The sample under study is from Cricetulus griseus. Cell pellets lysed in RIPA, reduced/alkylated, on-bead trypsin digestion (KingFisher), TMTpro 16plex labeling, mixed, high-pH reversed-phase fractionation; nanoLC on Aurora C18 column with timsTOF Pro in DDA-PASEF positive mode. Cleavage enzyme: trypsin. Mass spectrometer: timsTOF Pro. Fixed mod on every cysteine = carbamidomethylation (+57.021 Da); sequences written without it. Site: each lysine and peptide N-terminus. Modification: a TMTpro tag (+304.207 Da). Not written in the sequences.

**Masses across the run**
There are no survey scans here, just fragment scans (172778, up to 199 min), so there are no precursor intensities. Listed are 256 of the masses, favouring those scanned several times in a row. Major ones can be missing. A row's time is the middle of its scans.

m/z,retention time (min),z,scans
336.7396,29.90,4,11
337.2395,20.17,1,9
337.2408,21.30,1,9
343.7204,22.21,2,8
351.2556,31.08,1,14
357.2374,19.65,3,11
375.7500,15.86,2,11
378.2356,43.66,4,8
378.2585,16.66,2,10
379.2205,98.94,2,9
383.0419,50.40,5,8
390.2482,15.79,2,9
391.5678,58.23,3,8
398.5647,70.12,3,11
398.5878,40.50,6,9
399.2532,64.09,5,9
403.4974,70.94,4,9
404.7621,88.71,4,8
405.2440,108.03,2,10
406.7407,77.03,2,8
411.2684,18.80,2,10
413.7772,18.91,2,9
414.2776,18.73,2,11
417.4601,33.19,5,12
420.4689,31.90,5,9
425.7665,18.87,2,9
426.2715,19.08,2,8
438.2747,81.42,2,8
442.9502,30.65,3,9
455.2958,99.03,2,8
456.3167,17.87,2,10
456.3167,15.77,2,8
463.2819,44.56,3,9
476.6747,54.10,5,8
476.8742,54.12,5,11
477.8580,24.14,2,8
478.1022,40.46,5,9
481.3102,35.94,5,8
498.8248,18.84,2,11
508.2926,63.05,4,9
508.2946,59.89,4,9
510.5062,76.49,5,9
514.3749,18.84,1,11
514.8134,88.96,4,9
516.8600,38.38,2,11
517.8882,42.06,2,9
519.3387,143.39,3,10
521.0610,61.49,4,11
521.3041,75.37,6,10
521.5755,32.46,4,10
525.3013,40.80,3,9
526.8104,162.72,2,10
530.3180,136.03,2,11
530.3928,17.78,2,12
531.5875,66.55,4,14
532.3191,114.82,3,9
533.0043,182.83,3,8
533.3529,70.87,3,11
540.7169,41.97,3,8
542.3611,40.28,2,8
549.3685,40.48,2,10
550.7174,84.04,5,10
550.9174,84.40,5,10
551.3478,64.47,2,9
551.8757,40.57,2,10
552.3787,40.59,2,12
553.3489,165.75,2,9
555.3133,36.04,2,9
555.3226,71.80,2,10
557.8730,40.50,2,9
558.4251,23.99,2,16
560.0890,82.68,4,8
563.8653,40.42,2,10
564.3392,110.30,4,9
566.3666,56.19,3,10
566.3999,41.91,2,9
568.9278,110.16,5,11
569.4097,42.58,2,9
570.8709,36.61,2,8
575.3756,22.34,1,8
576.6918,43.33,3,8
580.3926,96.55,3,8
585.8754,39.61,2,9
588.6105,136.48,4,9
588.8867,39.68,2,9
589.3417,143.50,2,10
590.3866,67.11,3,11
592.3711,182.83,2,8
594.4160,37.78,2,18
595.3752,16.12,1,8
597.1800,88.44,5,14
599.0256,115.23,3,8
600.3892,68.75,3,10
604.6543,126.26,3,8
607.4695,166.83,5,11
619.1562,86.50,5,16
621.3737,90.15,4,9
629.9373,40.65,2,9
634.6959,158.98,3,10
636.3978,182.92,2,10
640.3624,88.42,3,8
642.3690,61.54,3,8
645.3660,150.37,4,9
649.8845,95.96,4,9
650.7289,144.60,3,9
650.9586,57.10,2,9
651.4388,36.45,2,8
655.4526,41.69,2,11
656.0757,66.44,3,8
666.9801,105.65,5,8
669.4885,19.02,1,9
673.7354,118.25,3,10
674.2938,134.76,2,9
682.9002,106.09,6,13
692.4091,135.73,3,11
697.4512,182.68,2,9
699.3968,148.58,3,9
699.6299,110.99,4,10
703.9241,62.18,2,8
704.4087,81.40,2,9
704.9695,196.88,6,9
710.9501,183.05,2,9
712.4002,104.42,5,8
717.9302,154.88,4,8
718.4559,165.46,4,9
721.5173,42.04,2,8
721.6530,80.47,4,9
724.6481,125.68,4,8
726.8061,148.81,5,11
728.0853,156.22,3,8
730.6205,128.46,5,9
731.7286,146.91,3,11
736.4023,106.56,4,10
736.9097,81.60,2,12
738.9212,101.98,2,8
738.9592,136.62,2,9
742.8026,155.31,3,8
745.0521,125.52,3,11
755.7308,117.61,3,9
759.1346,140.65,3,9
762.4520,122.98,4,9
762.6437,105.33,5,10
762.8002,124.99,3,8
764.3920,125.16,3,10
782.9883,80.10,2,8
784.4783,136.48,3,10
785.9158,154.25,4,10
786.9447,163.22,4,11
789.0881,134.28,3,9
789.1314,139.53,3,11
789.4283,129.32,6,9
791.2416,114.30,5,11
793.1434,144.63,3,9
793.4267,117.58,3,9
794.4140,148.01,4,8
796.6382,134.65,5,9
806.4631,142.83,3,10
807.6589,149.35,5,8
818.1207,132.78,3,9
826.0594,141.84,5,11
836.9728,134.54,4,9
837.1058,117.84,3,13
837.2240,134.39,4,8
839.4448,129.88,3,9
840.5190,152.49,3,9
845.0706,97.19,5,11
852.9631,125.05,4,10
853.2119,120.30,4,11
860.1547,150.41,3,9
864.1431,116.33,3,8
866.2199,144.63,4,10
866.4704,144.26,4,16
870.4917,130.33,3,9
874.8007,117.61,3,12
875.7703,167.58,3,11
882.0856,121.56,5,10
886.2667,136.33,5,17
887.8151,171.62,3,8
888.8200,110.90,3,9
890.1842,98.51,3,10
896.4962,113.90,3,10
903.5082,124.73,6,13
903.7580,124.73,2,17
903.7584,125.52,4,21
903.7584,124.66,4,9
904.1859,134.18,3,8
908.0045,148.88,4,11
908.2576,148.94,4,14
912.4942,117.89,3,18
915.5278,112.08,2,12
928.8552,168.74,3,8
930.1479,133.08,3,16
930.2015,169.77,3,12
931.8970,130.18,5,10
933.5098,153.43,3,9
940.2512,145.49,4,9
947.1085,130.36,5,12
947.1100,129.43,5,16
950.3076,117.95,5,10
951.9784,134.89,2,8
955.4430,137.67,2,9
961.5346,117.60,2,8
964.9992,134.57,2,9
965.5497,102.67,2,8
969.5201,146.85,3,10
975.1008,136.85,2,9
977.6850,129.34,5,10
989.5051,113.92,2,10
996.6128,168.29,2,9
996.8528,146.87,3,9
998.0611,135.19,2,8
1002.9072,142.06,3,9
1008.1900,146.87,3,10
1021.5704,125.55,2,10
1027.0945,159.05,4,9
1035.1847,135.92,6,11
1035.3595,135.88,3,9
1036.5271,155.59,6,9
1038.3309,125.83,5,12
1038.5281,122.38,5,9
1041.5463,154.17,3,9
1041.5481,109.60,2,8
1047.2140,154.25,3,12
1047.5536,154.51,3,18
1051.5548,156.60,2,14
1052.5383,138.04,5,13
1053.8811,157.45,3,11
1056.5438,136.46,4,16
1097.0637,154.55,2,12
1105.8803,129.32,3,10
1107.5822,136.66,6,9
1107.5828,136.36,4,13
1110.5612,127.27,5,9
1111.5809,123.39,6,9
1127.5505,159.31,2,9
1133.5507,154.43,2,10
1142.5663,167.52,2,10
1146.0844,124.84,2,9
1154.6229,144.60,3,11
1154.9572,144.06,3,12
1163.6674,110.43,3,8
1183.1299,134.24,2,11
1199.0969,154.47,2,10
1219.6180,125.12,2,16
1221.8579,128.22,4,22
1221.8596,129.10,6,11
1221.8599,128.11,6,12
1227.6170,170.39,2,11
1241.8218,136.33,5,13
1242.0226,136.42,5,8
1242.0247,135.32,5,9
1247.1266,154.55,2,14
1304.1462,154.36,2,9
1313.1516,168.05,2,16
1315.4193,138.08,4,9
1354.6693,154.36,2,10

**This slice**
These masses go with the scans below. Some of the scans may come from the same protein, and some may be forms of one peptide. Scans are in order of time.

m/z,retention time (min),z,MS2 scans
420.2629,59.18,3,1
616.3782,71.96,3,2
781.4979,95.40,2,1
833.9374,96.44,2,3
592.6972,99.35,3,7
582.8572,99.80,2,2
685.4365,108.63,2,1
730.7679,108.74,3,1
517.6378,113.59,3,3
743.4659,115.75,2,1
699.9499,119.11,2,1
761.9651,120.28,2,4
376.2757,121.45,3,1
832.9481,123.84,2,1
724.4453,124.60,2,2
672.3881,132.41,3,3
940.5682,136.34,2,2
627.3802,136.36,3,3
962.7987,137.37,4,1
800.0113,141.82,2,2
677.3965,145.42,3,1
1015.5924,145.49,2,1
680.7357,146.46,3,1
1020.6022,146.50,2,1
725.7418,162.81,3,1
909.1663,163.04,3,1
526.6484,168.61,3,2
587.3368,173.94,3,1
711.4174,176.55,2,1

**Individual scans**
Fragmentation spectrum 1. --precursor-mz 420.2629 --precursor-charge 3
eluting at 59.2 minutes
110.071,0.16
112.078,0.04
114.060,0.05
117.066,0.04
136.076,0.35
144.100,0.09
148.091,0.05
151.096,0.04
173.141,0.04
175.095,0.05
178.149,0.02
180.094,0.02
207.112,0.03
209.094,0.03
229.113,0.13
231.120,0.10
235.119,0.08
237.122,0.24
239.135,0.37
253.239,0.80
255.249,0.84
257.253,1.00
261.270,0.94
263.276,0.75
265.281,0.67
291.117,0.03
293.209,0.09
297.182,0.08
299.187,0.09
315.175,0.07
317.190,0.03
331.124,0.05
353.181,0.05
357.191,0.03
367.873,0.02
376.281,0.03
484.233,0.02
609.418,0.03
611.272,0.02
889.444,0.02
Fragment matches: none made
Candidate sequences: no confident match

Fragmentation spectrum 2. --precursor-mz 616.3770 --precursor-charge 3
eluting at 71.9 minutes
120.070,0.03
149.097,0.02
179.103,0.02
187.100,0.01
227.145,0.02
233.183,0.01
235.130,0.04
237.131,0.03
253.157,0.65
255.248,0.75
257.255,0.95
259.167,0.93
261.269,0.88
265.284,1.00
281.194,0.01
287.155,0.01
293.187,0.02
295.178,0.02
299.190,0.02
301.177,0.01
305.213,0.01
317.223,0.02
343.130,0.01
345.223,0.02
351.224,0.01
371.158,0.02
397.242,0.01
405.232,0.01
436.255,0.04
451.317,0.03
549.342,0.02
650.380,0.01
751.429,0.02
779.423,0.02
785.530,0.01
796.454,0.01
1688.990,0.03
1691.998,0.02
Fragment matches:
451.317,y(1) +K
436.255,b(1) +M
549.342,b(2) +L
650.380,b(3) +T
779.423,b(4) +E
751.429,a(4)
305.213,tag ion
Candidate sequences:
1. MLTEQGKK (confidence 90%)

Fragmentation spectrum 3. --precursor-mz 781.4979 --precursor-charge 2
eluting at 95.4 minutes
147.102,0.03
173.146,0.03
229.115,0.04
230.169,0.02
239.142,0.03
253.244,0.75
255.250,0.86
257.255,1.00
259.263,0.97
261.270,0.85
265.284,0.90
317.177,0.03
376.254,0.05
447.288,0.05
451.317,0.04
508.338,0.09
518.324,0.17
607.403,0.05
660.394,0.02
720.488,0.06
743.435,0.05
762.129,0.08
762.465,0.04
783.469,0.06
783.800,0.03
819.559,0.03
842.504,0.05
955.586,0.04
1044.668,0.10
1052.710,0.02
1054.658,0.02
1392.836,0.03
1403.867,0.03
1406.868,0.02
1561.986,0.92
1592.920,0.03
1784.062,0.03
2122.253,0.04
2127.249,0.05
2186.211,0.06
Fragment matches:
451.317,y(1) +K
508.338,y(2) +G
607.403,y(3) +V
720.488,y(4) +L
819.559,y(5) +V
1044.668,y(7) +PQ
376.254,b(1) +A
447.288,b(2) +A
518.324,b(3) +A
743.435,b(5) +PQ
842.504,b(6) +V
955.586,b(7) +L
1054.658,b(8) +V
1561.986,prec
Candidate sequences:
1. AAAPQVLVGK (confidence 90%)

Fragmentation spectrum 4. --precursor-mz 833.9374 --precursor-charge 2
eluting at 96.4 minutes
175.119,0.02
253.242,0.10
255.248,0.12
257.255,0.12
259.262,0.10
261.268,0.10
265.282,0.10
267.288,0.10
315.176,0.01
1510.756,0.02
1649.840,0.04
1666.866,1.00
Fragment matches:
175.119,y(1) +R
1666.866,prec
Candidate sequences:
1. NLCMVTGGANLGR (confidence 60%)

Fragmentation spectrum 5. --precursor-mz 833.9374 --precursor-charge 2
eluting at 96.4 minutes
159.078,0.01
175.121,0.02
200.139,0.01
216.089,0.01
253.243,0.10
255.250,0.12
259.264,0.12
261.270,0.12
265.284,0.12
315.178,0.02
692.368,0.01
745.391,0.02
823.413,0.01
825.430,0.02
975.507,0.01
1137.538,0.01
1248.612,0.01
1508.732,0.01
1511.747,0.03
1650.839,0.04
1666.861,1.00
Fragment matches:
175.121,y(1) +R
745.391,y(8)
975.507,y(10) +MV
1248.612,y(12) +LC
692.368,b(3) +NLC
823.413,b(4) +M
825.430,prec-NH3++
1666.861,prec
Candidate sequences:
1. NLCMVTGGANLGR (confidence 90%)

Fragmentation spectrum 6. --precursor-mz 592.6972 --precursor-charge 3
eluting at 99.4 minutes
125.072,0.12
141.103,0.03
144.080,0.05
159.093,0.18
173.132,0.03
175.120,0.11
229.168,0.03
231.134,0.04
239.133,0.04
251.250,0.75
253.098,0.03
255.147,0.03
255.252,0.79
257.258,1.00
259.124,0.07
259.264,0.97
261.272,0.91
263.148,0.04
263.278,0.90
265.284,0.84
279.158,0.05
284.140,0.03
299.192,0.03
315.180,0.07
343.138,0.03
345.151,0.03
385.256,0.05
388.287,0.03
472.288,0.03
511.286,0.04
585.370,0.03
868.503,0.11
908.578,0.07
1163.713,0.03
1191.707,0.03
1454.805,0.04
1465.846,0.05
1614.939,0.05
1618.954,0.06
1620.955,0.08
Fragment matches:
175.120,y(1) +R
385.256,y(3) +LP
472.288,y(4) +S
585.370,y(5) +I
868.503,y(7) +PW
908.578,b(3) +GNK
1191.707,b(5) +PW
255.147,y(2)-NH3
1163.713,a(5)
159.093,immonium W
Candidate sequences:
1. GNKPWISLPR (confidence 90%)

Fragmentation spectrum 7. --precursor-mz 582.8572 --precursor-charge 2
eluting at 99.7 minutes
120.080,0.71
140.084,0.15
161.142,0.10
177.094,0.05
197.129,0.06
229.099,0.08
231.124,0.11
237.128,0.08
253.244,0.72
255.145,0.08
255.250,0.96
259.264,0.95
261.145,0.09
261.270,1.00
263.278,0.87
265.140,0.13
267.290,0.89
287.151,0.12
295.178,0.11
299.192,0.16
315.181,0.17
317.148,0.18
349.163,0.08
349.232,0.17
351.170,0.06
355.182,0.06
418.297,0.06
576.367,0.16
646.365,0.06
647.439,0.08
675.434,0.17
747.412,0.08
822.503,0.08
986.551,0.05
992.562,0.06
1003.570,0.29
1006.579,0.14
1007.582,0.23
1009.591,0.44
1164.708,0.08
Fragment matches:
295.178,y(5)++
646.365,y(6) +G
747.412,y(7) +T
418.297,b(1) +L
576.367,b(3) +TG
675.434,b(4) +V
822.503,b(5) +F
255.145,y(2)-NH3
237.128,y(4)-NH3++
647.439,a(4)
1164.708,prec
120.080,immonium F
Candidate sequences:
1. LTGVFAPR (confidence 85%)

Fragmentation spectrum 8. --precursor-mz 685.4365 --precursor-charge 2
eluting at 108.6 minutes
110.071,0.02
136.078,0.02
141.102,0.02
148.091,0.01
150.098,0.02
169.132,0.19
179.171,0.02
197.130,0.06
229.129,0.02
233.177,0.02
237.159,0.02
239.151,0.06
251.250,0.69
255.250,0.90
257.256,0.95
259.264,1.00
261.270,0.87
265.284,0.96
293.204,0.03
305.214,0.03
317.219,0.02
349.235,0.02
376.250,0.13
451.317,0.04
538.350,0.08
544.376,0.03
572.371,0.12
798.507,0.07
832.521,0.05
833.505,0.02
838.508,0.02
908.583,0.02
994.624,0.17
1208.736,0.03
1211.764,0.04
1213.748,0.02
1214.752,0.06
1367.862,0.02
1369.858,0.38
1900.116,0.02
Fragment matches:
451.317,y(1) +K
538.350,y(2) +S
798.507,y(4) +LF
994.624,y(6) +PV
376.250,b(1) +A
572.371,b(3) +PV
832.521,b(5) +LF
544.376,a(3)
1369.858,prec
305.214,tag ion
Candidate sequences:
1. APVLFSK (confidence 90%)

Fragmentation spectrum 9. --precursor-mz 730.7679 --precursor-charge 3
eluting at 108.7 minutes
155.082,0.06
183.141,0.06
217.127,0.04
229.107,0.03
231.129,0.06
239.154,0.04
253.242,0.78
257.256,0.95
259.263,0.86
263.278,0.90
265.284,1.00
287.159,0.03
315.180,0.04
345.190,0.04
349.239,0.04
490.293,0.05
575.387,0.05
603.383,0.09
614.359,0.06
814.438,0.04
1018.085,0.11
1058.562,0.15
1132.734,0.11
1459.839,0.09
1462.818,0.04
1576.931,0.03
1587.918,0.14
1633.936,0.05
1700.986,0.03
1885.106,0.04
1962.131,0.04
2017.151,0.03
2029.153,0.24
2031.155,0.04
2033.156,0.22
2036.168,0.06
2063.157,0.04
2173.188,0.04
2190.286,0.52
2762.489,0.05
Fragment matches:
614.359,y(6)
814.438,y(8) +AE
1058.562,y(10) +PF
1587.918,y(12) +PK
1700.986,y(13) +L
490.293,b(2) +GQ
603.383,b(3) +L
1132.734,b(5) +PK
1576.931,b(9)
1633.936,b(10) +G
575.387,a(3)
2190.286,prec
Candidate sequences:
1. GQLPKPFAEGPLATR (confidence 90%)

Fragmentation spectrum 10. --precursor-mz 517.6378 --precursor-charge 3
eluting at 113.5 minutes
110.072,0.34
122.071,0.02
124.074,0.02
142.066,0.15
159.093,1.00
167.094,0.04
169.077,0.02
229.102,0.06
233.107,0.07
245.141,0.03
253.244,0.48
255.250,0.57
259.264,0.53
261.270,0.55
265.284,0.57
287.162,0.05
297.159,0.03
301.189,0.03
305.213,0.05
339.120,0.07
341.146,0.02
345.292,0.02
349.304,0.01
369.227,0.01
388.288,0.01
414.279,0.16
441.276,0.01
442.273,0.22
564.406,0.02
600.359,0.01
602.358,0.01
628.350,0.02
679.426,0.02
Fragment matches:
564.406,y(2) +KL
679.426,y(3) +D
442.273,b(1) +H
628.350,b(2) +W
414.279,a(1)
600.359,a(2)
110.072,immonium H
159.093,immonium W
305.213,tag ion
Candidate sequences:
1. HWMLDKL (confidence 35%)

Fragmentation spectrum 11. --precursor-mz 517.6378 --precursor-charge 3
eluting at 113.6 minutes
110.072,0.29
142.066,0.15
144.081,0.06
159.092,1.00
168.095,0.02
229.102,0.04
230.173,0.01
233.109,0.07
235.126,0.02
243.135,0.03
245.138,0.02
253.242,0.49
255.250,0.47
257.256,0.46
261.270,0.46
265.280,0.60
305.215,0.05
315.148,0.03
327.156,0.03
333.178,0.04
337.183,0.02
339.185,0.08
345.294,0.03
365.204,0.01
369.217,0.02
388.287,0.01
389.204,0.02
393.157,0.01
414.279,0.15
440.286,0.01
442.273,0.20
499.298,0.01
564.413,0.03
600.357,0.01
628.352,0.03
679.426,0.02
Fragment matches:
564.413,y(2) +KL
679.426,y(3) +D
442.273,b(1) +H
628.352,b(2) +W
414.279,a(1)
600.357,a(2)
110.072,immonium H
159.092,immonium W
305.215,tag ion
Candidate sequences:
1. HWMLDKL (confidence 30%)

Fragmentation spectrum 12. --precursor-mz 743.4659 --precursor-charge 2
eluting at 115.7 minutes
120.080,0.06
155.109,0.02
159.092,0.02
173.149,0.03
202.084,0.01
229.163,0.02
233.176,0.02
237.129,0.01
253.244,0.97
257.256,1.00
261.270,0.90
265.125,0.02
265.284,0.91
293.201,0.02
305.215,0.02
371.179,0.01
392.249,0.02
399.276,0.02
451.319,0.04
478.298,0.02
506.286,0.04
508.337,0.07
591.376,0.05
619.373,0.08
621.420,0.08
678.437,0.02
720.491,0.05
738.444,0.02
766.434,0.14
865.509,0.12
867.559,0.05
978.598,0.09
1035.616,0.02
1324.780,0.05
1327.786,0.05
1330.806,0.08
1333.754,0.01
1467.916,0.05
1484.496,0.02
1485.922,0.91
Fragment matches:
451.319,y(1) +K
508.337,y(2) +G
621.420,y(3) +I
720.491,y(4) +V
867.559,y(5) +F
392.249,b(1) +S
506.286,b(2) +N
619.373,b(3) +I
766.434,b(4) +F
865.509,b(5) +V
978.598,b(6) +I
1035.616,b(7) +G
478.298,a(2)
591.376,a(3)
738.444,a(4)
1485.922,prec
120.080,immonium F
305.215,tag ion
Candidate sequences:
1. SNIFVIGK (confidence 90%)

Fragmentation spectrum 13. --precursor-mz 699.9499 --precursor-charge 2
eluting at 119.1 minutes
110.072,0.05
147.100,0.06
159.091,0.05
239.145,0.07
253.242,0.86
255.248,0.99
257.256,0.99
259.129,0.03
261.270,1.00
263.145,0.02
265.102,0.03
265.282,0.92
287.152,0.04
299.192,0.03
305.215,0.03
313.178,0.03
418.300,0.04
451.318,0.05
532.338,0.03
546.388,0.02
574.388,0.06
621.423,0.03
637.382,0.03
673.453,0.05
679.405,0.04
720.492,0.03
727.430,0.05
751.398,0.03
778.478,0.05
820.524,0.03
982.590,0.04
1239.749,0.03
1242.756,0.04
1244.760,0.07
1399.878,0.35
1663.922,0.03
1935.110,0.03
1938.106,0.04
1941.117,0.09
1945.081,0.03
Fragment matches:
451.318,y(1) +K
621.423,y(3) +IG
720.492,y(4) +V
532.338,b(2) +NI
679.405,b(3) +F
778.478,b(4) +V
305.215,tag ion
Candidate sequences:
1. NIFVIGK (confidence 45%)

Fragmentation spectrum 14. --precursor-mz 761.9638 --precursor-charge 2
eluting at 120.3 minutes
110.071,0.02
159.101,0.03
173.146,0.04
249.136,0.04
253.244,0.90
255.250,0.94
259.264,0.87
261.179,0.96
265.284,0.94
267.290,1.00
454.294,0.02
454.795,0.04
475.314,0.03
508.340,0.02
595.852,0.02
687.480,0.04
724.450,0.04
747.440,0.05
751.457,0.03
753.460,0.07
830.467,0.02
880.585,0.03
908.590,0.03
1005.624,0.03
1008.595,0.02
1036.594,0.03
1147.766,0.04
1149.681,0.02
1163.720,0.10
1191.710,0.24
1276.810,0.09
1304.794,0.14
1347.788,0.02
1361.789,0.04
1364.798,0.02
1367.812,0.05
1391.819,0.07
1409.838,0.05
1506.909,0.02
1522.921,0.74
Fragment matches:
908.590,b(3) +GNK
1005.624,b(4) +P
1191.710,b(5) +W
1304.794,b(6) +I
1391.819,b(7) +S
880.585,a(3)
1163.720,a(5)
753.460,prec-NH3++
1522.921,prec
Candidate sequences:
1. GNKPWISL (confidence 75%)

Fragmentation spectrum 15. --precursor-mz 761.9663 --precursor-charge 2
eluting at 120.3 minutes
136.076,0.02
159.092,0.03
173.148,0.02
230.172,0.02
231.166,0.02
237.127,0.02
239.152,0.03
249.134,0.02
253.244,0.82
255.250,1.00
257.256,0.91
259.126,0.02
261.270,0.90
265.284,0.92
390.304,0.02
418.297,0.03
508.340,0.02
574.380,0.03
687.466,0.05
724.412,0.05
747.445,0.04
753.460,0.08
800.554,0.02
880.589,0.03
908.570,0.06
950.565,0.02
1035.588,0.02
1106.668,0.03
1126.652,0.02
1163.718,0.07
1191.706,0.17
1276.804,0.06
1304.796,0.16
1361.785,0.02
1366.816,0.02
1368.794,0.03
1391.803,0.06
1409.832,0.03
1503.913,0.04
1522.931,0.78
Fragment matches:
908.570,b(3) +GNK
1191.706,b(5) +PW
1304.796,b(6) +I
1391.803,b(7) +S
880.589,a(3)
1163.718,a(5)
1276.804,a(6)
753.460,prec-NH3++
1522.931,prec
159.092,immonium W
Candidate sequences:
1. GNKPWISL (confidence 45%)

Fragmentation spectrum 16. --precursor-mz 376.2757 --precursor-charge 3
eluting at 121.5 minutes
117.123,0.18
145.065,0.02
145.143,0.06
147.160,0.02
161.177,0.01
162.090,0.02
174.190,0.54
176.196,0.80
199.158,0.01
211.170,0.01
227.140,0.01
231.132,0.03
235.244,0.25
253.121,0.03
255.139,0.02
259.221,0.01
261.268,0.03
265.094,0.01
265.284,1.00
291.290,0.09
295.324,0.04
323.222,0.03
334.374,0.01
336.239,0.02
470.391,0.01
Fragment matches: none made
Candidate sequences: not identified

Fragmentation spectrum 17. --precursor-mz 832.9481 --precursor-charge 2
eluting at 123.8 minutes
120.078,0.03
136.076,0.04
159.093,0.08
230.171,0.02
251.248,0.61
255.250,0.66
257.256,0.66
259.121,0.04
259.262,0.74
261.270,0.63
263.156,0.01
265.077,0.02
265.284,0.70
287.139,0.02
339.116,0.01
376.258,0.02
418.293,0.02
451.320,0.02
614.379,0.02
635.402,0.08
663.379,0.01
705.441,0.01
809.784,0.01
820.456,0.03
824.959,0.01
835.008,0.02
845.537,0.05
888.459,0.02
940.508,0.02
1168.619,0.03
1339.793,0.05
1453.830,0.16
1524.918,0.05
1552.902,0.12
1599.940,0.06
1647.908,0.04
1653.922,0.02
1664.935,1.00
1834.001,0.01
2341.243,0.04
Fragment matches:
451.320,y(1) +K
614.379,y(2) +Y
940.508,y(4) +YY
418.293,b(1) +L
888.459,b(4) +FCY
120.078,immonium F
136.076,immonium Y
Candidate sequences:
1. LFCYYYK (confidence 90%)

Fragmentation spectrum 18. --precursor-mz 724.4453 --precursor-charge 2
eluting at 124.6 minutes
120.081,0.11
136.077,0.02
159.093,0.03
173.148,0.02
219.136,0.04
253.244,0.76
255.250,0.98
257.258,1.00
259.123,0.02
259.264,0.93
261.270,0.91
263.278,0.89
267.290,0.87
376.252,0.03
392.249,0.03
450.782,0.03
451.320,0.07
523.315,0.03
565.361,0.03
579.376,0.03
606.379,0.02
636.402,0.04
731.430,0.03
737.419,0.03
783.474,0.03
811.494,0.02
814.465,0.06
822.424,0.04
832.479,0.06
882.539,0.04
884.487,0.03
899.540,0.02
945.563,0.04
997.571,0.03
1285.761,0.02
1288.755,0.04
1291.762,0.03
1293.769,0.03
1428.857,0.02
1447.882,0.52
Fragment matches:
451.320,y(1) +K
392.249,b(1) +S
606.379,b(3) +TL
737.419,b(4) +M
884.487,b(5) +F
997.571,b(6) +L
1447.882,prec
120.081,immonium F
Candidate sequences:
1. STLMFLK (confidence 90%)

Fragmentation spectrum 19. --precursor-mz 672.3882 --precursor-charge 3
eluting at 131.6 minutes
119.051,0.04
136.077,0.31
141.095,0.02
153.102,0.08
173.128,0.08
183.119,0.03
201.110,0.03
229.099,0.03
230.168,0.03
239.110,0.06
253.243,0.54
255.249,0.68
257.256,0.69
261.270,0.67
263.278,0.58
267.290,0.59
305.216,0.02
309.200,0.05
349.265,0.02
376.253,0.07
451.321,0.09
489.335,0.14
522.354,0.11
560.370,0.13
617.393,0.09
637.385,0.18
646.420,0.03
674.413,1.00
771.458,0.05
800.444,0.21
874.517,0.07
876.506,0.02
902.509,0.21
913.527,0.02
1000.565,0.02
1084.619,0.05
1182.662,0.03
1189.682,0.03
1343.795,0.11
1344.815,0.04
Fragment matches:
451.321,y(1) +K
522.354,y(2) +A
637.385,y(3) +D
800.444,y(4) +Y
913.527,y(5) +I
1000.565,y(6) +S
376.253,b(1) +A
489.335,b(2) +L
560.370,b(3) +A
617.393,b(4) +G
674.413,b(5) +G
771.458,b(6) +P
902.509,b(7) +M
1084.619,b(9)-H2O
646.420,a(5)
874.517,a(7)
136.077,immonium Y
305.216,tag ion
Candidate sequences:
1. ALAGGPMISIYDAK (confidence 99%)

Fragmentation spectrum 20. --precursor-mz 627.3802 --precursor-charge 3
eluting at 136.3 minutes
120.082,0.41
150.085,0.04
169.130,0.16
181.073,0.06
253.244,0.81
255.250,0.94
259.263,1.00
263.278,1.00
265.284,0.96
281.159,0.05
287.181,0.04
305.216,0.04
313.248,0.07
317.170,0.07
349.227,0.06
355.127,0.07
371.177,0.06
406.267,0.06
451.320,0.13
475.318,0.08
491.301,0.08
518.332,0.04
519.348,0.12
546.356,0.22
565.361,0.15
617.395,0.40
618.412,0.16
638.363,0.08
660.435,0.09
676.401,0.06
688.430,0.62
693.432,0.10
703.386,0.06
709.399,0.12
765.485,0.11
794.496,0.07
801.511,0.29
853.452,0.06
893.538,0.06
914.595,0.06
Fragment matches:
451.320,y(1) +K
565.361,y(2) +N
853.452,y(4) +CQ
475.318,b(2) +GL
546.356,b(3) +A
617.395,b(4) +A
688.430,b(5) +A
801.511,b(6) +L
914.595,b(7) +L
676.401,y(3)-NH3
660.435,a(5)
305.216,tag ion
Candidate sequences:
1. GLAAALLLCQNK (confidence 99%)

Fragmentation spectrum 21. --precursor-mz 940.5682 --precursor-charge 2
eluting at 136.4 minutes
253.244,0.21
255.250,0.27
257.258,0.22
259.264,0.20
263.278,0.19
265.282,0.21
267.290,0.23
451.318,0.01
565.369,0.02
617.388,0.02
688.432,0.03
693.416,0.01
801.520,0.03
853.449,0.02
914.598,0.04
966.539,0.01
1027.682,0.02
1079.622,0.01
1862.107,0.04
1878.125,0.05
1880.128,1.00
Same neutral mass as scan 20, in a different charge state and at about the same time. Shared peaks include scan 20's b(4), b(5), b(6), b(7), y(1), y(2) and y(4).
Fragment matches:
451.318,y(1) +K
565.369,y(2) +N
693.416,y(3) +Q
853.449,y(4) +C
966.539,y(5) +L
1079.622,y(6) +L
617.388,b(4)
688.432,b(5) +A
801.520,b(6) +L
914.598,b(7) +L
1027.682,b(8) +L
1880.128,prec
Candidate sequences:
1. GLAAALLLCQNK (confidence 90%)

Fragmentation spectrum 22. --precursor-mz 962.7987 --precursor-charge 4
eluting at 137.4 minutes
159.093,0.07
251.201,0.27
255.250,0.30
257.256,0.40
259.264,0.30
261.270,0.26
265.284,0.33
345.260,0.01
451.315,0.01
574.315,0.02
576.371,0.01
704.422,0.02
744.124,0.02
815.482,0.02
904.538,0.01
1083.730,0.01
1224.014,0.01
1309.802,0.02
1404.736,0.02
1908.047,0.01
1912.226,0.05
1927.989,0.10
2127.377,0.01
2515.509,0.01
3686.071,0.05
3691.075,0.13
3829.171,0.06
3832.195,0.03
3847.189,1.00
Fragment matches: none made
Candidate sequences: not identified

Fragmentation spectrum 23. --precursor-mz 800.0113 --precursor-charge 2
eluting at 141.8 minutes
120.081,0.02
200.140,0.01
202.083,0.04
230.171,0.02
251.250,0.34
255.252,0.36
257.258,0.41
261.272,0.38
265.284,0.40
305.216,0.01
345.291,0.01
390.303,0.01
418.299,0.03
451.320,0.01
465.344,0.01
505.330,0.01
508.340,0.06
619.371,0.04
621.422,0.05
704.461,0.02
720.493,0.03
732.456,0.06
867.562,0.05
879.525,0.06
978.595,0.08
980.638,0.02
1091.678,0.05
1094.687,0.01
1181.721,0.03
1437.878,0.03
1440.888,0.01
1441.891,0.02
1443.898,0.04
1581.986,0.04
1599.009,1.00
Compared with scan 12, this peptide measures about 113.09 Da heavier. Recurring here: that scan's y(1), y(2), y(3), y(4) and y(5). Moved by the same mass: that scan's b(1) to 505.330 (b(2) here), b(2) to 619.371 (b(3) here), b(3) to 732.456 (b(4) here), b(4) to 879.525 (b(5) here), b(5) to 978.595 (b(6) here).
Fragment matches:
451.320,y(1) +K
508.340,y(2) +G
621.422,y(3) +I
720.493,y(4) +V
867.562,y(5) +F
980.638,y(6) +I
1094.687,y(7) +N
1181.721,y(8) +S
418.299,b(1) +L
505.330,b(2) +S
619.371,b(3) +N
732.456,b(4) +I
879.525,b(5) +F
978.595,b(6) +V
1091.678,b(7) +I
390.303,a(1)
704.461,a(4)
1599.009,prec
120.081,immonium F
305.216,tag ion
Candidate sequences:
1. LSNIFVIGK (confidence 99%)

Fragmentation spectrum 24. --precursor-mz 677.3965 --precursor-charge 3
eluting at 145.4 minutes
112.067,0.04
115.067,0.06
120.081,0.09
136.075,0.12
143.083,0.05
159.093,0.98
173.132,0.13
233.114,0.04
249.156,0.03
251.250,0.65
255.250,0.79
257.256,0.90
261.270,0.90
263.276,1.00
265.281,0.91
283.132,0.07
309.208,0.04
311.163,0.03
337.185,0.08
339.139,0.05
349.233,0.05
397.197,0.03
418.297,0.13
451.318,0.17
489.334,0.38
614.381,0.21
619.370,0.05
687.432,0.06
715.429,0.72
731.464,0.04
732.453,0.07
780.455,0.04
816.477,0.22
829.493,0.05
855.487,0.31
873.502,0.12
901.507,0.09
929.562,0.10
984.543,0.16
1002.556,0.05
Fragment matches:
451.318,y(1) +K
614.381,y(2) +Y
816.477,y(4) +TT
929.562,y(5) +I
418.297,b(1) +L
489.334,b(2) +A
715.429,b(4) +PE
901.507,b(5) +W
1002.556,b(6) +T
984.543,b(6)-H2O
687.432,a(4)
136.075,immonium Y
159.093,immonium W
Candidate sequences:
1. LAPEWTVITTYK (confidence 99%)

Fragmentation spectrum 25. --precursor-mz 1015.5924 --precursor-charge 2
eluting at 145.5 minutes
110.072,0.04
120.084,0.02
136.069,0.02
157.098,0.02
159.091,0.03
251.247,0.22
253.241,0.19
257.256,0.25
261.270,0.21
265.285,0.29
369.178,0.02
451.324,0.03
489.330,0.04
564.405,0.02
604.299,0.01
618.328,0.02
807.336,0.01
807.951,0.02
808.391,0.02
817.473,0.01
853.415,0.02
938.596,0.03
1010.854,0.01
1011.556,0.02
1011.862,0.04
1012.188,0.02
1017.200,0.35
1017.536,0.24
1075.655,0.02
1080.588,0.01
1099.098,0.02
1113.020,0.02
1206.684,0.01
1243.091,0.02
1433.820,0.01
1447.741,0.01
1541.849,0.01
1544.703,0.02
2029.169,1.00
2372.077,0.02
Fragment matches:
451.324,y(1) +K
1541.849,y(10)
489.330,b(2) +LA
159.091,immonium W
Candidate sequences:
1. LAPEWTVITTYK (confidence 60%)

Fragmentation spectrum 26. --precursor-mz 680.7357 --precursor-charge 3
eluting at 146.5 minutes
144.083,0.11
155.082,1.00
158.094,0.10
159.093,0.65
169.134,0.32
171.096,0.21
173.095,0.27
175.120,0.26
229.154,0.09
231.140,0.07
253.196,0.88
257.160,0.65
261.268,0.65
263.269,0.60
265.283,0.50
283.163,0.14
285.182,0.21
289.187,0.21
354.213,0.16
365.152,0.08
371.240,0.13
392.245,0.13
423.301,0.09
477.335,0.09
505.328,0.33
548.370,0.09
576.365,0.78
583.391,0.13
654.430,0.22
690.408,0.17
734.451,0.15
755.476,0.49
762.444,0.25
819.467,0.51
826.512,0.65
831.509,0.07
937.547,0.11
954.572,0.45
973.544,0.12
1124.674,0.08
Fragment matches:
175.120,y(1) +R
371.240,y(3) +PV
583.391,y(5) +VL
654.430,y(6) +A
755.476,y(7) +T
826.512,y(8) +A
954.572,y(9) +Q
1124.674,y(11) +GL
392.245,b(1) +S
505.328,b(2) +L
576.365,b(3) +A
762.444,b(4) +W
819.467,b(5) +G
973.544,b(7) +PG
158.094,y(1)-NH3
257.160,y(2)-NH3
354.213,y(3)-NH3
937.547,y(9)-NH3
477.335,a(2)
548.370,a(3)
734.451,a(4)
155.082,int GP
159.093,immonium W
Candidate sequences:
1. SLAWGPGLQATAVLPVR (confidence 99%)

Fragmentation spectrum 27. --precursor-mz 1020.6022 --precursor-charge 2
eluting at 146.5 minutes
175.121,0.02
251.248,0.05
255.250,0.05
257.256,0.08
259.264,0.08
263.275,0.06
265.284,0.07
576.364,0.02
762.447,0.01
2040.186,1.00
Same neutral mass as scan 26, in a different charge state and at about the same time. The peaks in common include that scan's b(3), b(4) and y(1).
Fragment matches:
175.121,y(1) +R
576.364,b(3) +SLA
762.447,b(4) +W
2040.186,prec
Candidate sequences:
1. SLAWGPGLQATAVLPVR (confidence 60%)

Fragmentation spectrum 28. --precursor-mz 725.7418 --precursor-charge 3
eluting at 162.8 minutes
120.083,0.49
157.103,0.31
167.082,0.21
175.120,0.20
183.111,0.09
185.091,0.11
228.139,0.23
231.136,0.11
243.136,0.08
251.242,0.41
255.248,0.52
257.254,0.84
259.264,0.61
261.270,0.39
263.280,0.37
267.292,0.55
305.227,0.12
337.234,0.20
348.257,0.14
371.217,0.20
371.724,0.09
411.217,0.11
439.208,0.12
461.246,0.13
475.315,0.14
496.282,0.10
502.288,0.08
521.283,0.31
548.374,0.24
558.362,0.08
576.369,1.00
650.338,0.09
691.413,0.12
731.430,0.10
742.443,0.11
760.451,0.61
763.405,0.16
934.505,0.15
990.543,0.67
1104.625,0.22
Fragment matches:
175.120,y(1) +R
521.283,y(4) +QFA
650.338,y(5) +E
763.405,y(6) +L
990.543,y(9) +GGL
475.315,b(2) +AV
576.369,b(3) +T
760.451,b(5) +PS
558.362,b(3)-H2O
742.443,b(5)-H2O
348.257,a(1)
548.374,a(3)
120.083,immonium F
Candidate sequences:
1. AVTPSPSGAIGGLLEQFAR (confidence 90%)

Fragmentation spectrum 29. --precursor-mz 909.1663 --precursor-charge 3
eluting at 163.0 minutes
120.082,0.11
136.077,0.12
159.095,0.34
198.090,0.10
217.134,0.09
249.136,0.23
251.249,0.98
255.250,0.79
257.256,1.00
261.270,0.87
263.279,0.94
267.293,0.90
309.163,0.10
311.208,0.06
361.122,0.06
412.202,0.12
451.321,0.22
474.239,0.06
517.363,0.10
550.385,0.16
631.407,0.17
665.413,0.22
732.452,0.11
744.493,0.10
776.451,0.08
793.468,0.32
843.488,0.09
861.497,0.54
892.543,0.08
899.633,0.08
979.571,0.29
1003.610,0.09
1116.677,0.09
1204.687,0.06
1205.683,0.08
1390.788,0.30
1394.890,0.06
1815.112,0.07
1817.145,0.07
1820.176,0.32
Fragment matches:
451.321,y(1) +K
550.385,y(2) +V
665.413,y(3) +D
793.468,y(4) +Q
892.543,y(5) +V
979.571,y(6) +S
1390.788,y(9) +PWQ
517.363,b(2) +IV
631.407,b(3) +N
732.452,b(4) +T
861.497,b(5) +E
1204.687,b(8) +PFV
776.451,y(4)-NH3
843.488,b(5)-H2O
120.082,immonium F
1205.683,b(8) isotope
Candidate sequences:
1. IVNTEPFVMPWQSVQDVK (confidence 99%)

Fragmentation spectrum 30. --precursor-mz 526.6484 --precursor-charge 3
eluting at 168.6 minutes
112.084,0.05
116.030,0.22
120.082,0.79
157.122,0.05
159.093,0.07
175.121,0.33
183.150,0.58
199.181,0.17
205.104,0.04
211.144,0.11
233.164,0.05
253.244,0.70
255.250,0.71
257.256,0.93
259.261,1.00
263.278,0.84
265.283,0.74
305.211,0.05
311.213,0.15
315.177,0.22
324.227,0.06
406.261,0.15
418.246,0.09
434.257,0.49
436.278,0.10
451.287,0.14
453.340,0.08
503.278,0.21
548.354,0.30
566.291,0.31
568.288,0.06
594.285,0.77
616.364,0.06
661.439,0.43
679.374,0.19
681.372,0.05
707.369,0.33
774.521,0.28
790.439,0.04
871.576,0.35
Fragment matches:
175.121,y(1) +R
548.354,y(4) +IFL
661.439,y(5) +I
774.521,y(6) +L
871.576,y(7) +P
434.257,b(1) +E
594.285,b(2) +C
707.369,b(3) +L
418.246,y(3)-NH3
406.261,a(1)
566.291,a(2)
679.374,a(3)
324.227,int LPL
120.082,immonium F
Candidate sequences:
1. ECLPLIIFLR (confidence 99%)

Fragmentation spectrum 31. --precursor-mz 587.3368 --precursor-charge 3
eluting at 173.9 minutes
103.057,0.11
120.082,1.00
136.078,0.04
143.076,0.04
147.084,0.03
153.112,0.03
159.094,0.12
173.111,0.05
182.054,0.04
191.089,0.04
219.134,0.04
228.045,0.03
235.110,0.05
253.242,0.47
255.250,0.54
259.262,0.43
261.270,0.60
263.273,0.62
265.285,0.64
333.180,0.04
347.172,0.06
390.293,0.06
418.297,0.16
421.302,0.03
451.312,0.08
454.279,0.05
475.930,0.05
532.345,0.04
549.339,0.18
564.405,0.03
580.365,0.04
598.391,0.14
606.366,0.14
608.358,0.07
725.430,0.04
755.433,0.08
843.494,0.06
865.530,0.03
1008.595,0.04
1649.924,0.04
Fragment matches:
451.312,y(1) +K
598.391,y(2) +F
418.297,b(1) +L
549.339,b(2) +M
606.366,b(3) +G
120.082,immonium F
Candidate sequences:
1. LMGFFDFFK (confidence 90%)

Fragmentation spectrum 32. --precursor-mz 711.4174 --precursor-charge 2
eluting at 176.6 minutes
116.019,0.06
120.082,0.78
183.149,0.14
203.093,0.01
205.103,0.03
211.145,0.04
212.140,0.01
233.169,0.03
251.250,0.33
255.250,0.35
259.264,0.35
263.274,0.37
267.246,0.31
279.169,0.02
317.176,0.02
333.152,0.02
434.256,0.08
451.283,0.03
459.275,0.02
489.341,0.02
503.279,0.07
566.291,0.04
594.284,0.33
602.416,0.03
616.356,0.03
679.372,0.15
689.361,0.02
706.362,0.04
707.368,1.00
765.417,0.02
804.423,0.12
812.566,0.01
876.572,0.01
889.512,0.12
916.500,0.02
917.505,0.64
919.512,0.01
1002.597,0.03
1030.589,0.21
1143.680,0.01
Compared with scan 30, this peptide measures about 156.10 Da lighter. Recurring here: scan 30's b(1), b(2) and b(3).
Fragment matches:
279.169,y(2) +FL
434.256,b(1) +E
594.284,b(2) +C
707.368,b(3) +L
804.423,b(4) +P
917.505,b(5) +L
1030.589,b(6) +I
1143.680,b(7) +I
689.361,b(3)-H2O
566.291,a(2)
679.372,a(3)
889.512,a(5)
1002.597,a(6)
183.149,int LP-CO
211.145,int LP
120.082,immonium F
Candidate sequences:
1. ECLPLIIFL (confidence 90%)

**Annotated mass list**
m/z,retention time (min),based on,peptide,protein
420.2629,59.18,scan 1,no label,-
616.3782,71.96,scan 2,MLTEQGKK,"NAD(P) transhydrogenase, mitochondrial (A0A8C2MVI4)"
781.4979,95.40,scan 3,AAAPQVLVGK,Ndufv3
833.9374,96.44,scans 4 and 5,NLCMVTGGANLGR,RPS4
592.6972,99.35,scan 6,GNKPWISLPR,RPS4
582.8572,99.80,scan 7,LTGVFAPR,RPS4
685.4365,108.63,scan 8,APVLFSK,"NAD(P) transhydrogenase, mitochondrial (A0A8C2MVI4)"
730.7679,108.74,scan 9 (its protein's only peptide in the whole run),GQLPKPFAEGPLATR,Alg9 (rests on one peptide)
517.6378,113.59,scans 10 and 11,HWMLDKL (only a guess),"RPS4, if the peptide is right"
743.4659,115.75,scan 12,SNIFVIGK,RPS4
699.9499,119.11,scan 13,NIFVIGK (only a guess),"RPS4, if the peptide is right"
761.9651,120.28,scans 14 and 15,GNKPWISL (uncertain),"RPS4, if the peptide is right"
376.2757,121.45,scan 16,no label,-
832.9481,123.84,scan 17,LFCYYYK,Poglut3
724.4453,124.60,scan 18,STLMFLK,Ntan1
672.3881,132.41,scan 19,ALAGGPMISIYDAK,Ntan1
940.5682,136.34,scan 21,GLAAALLLCQNK,U4/U6.U5 tri-snRNP-associated protein 1 (G3I2F8)
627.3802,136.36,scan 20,GLAAALLLCQNK,U4/U6.U5 tri-snRNP-associated protein 1 (G3I2F8)
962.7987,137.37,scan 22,no label,-
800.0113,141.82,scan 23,LSNIFVIGK,RPS4
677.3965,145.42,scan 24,LAPEWTVITTYK,Ndufv3
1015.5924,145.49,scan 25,LAPEWTVITTYK (uncertain),"Ndufv3, if the peptide is right"
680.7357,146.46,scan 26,SLAWGPGLQATAVLPVR,Poglut3
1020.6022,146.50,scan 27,SLAWGPGLQATAVLPVR (uncertain),"Poglut3, if the peptide is right"
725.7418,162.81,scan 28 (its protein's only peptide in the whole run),AVTPSPSGAIGGLLEQFAR,Mtmr14 (rests on one peptide)
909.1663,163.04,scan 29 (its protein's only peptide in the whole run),IVNTEPFVMPWQSVQDVK,Zfc3h1 (rests on one peptide)
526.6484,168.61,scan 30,ECLPLIIFLR,RPS4
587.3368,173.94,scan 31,LMGFFDFFK,Poglut3
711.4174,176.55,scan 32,ECLPLIIFL,RPS4

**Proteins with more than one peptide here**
- Scans 2 and 8: 2 peptides of NAD(P) transhydrogenase, mitochondrial (LOC100766566, A0A8C2MVI4). These scans cover residues 325-331 and 950-957 of its 1086 residues.
- Scans 3 and 24: 2 peptides of NADH dehydrogenase [ubiquinone] flavoprotein 3, mitochondrial (Ndufv3, G3HLE5). These scans cover residues 338-347 and 425-436 of its 472 residues. Scan 25 may belong here too.
- Scans 5, 6, 7, 12, 23, 30 and 32: 7 peptides of Small ribosomal subunit protein eS4 (RPS4, P47961). These scans cover residues 23-30, 40-49, 179-191 and 222-240 of its 263 residues. Scans 4, 10, 11, 13, 14 and 15 may belong here too.
- Scans 17, 26 and 31: 3 peptides of KDEL motif-containing protein 2 (Poglut3, A0A061I344). These scans cover residues 31-47, 358-366 and 457-463 of its 507 residues. Scan 27 may belong here too.
- Scans 18 and 19: 2 peptides of Asparagine amidohydrolase-like protein (Ntan1, A0A061IK79). These scans cover residues 208-221 and 270-276 of its 309 residues.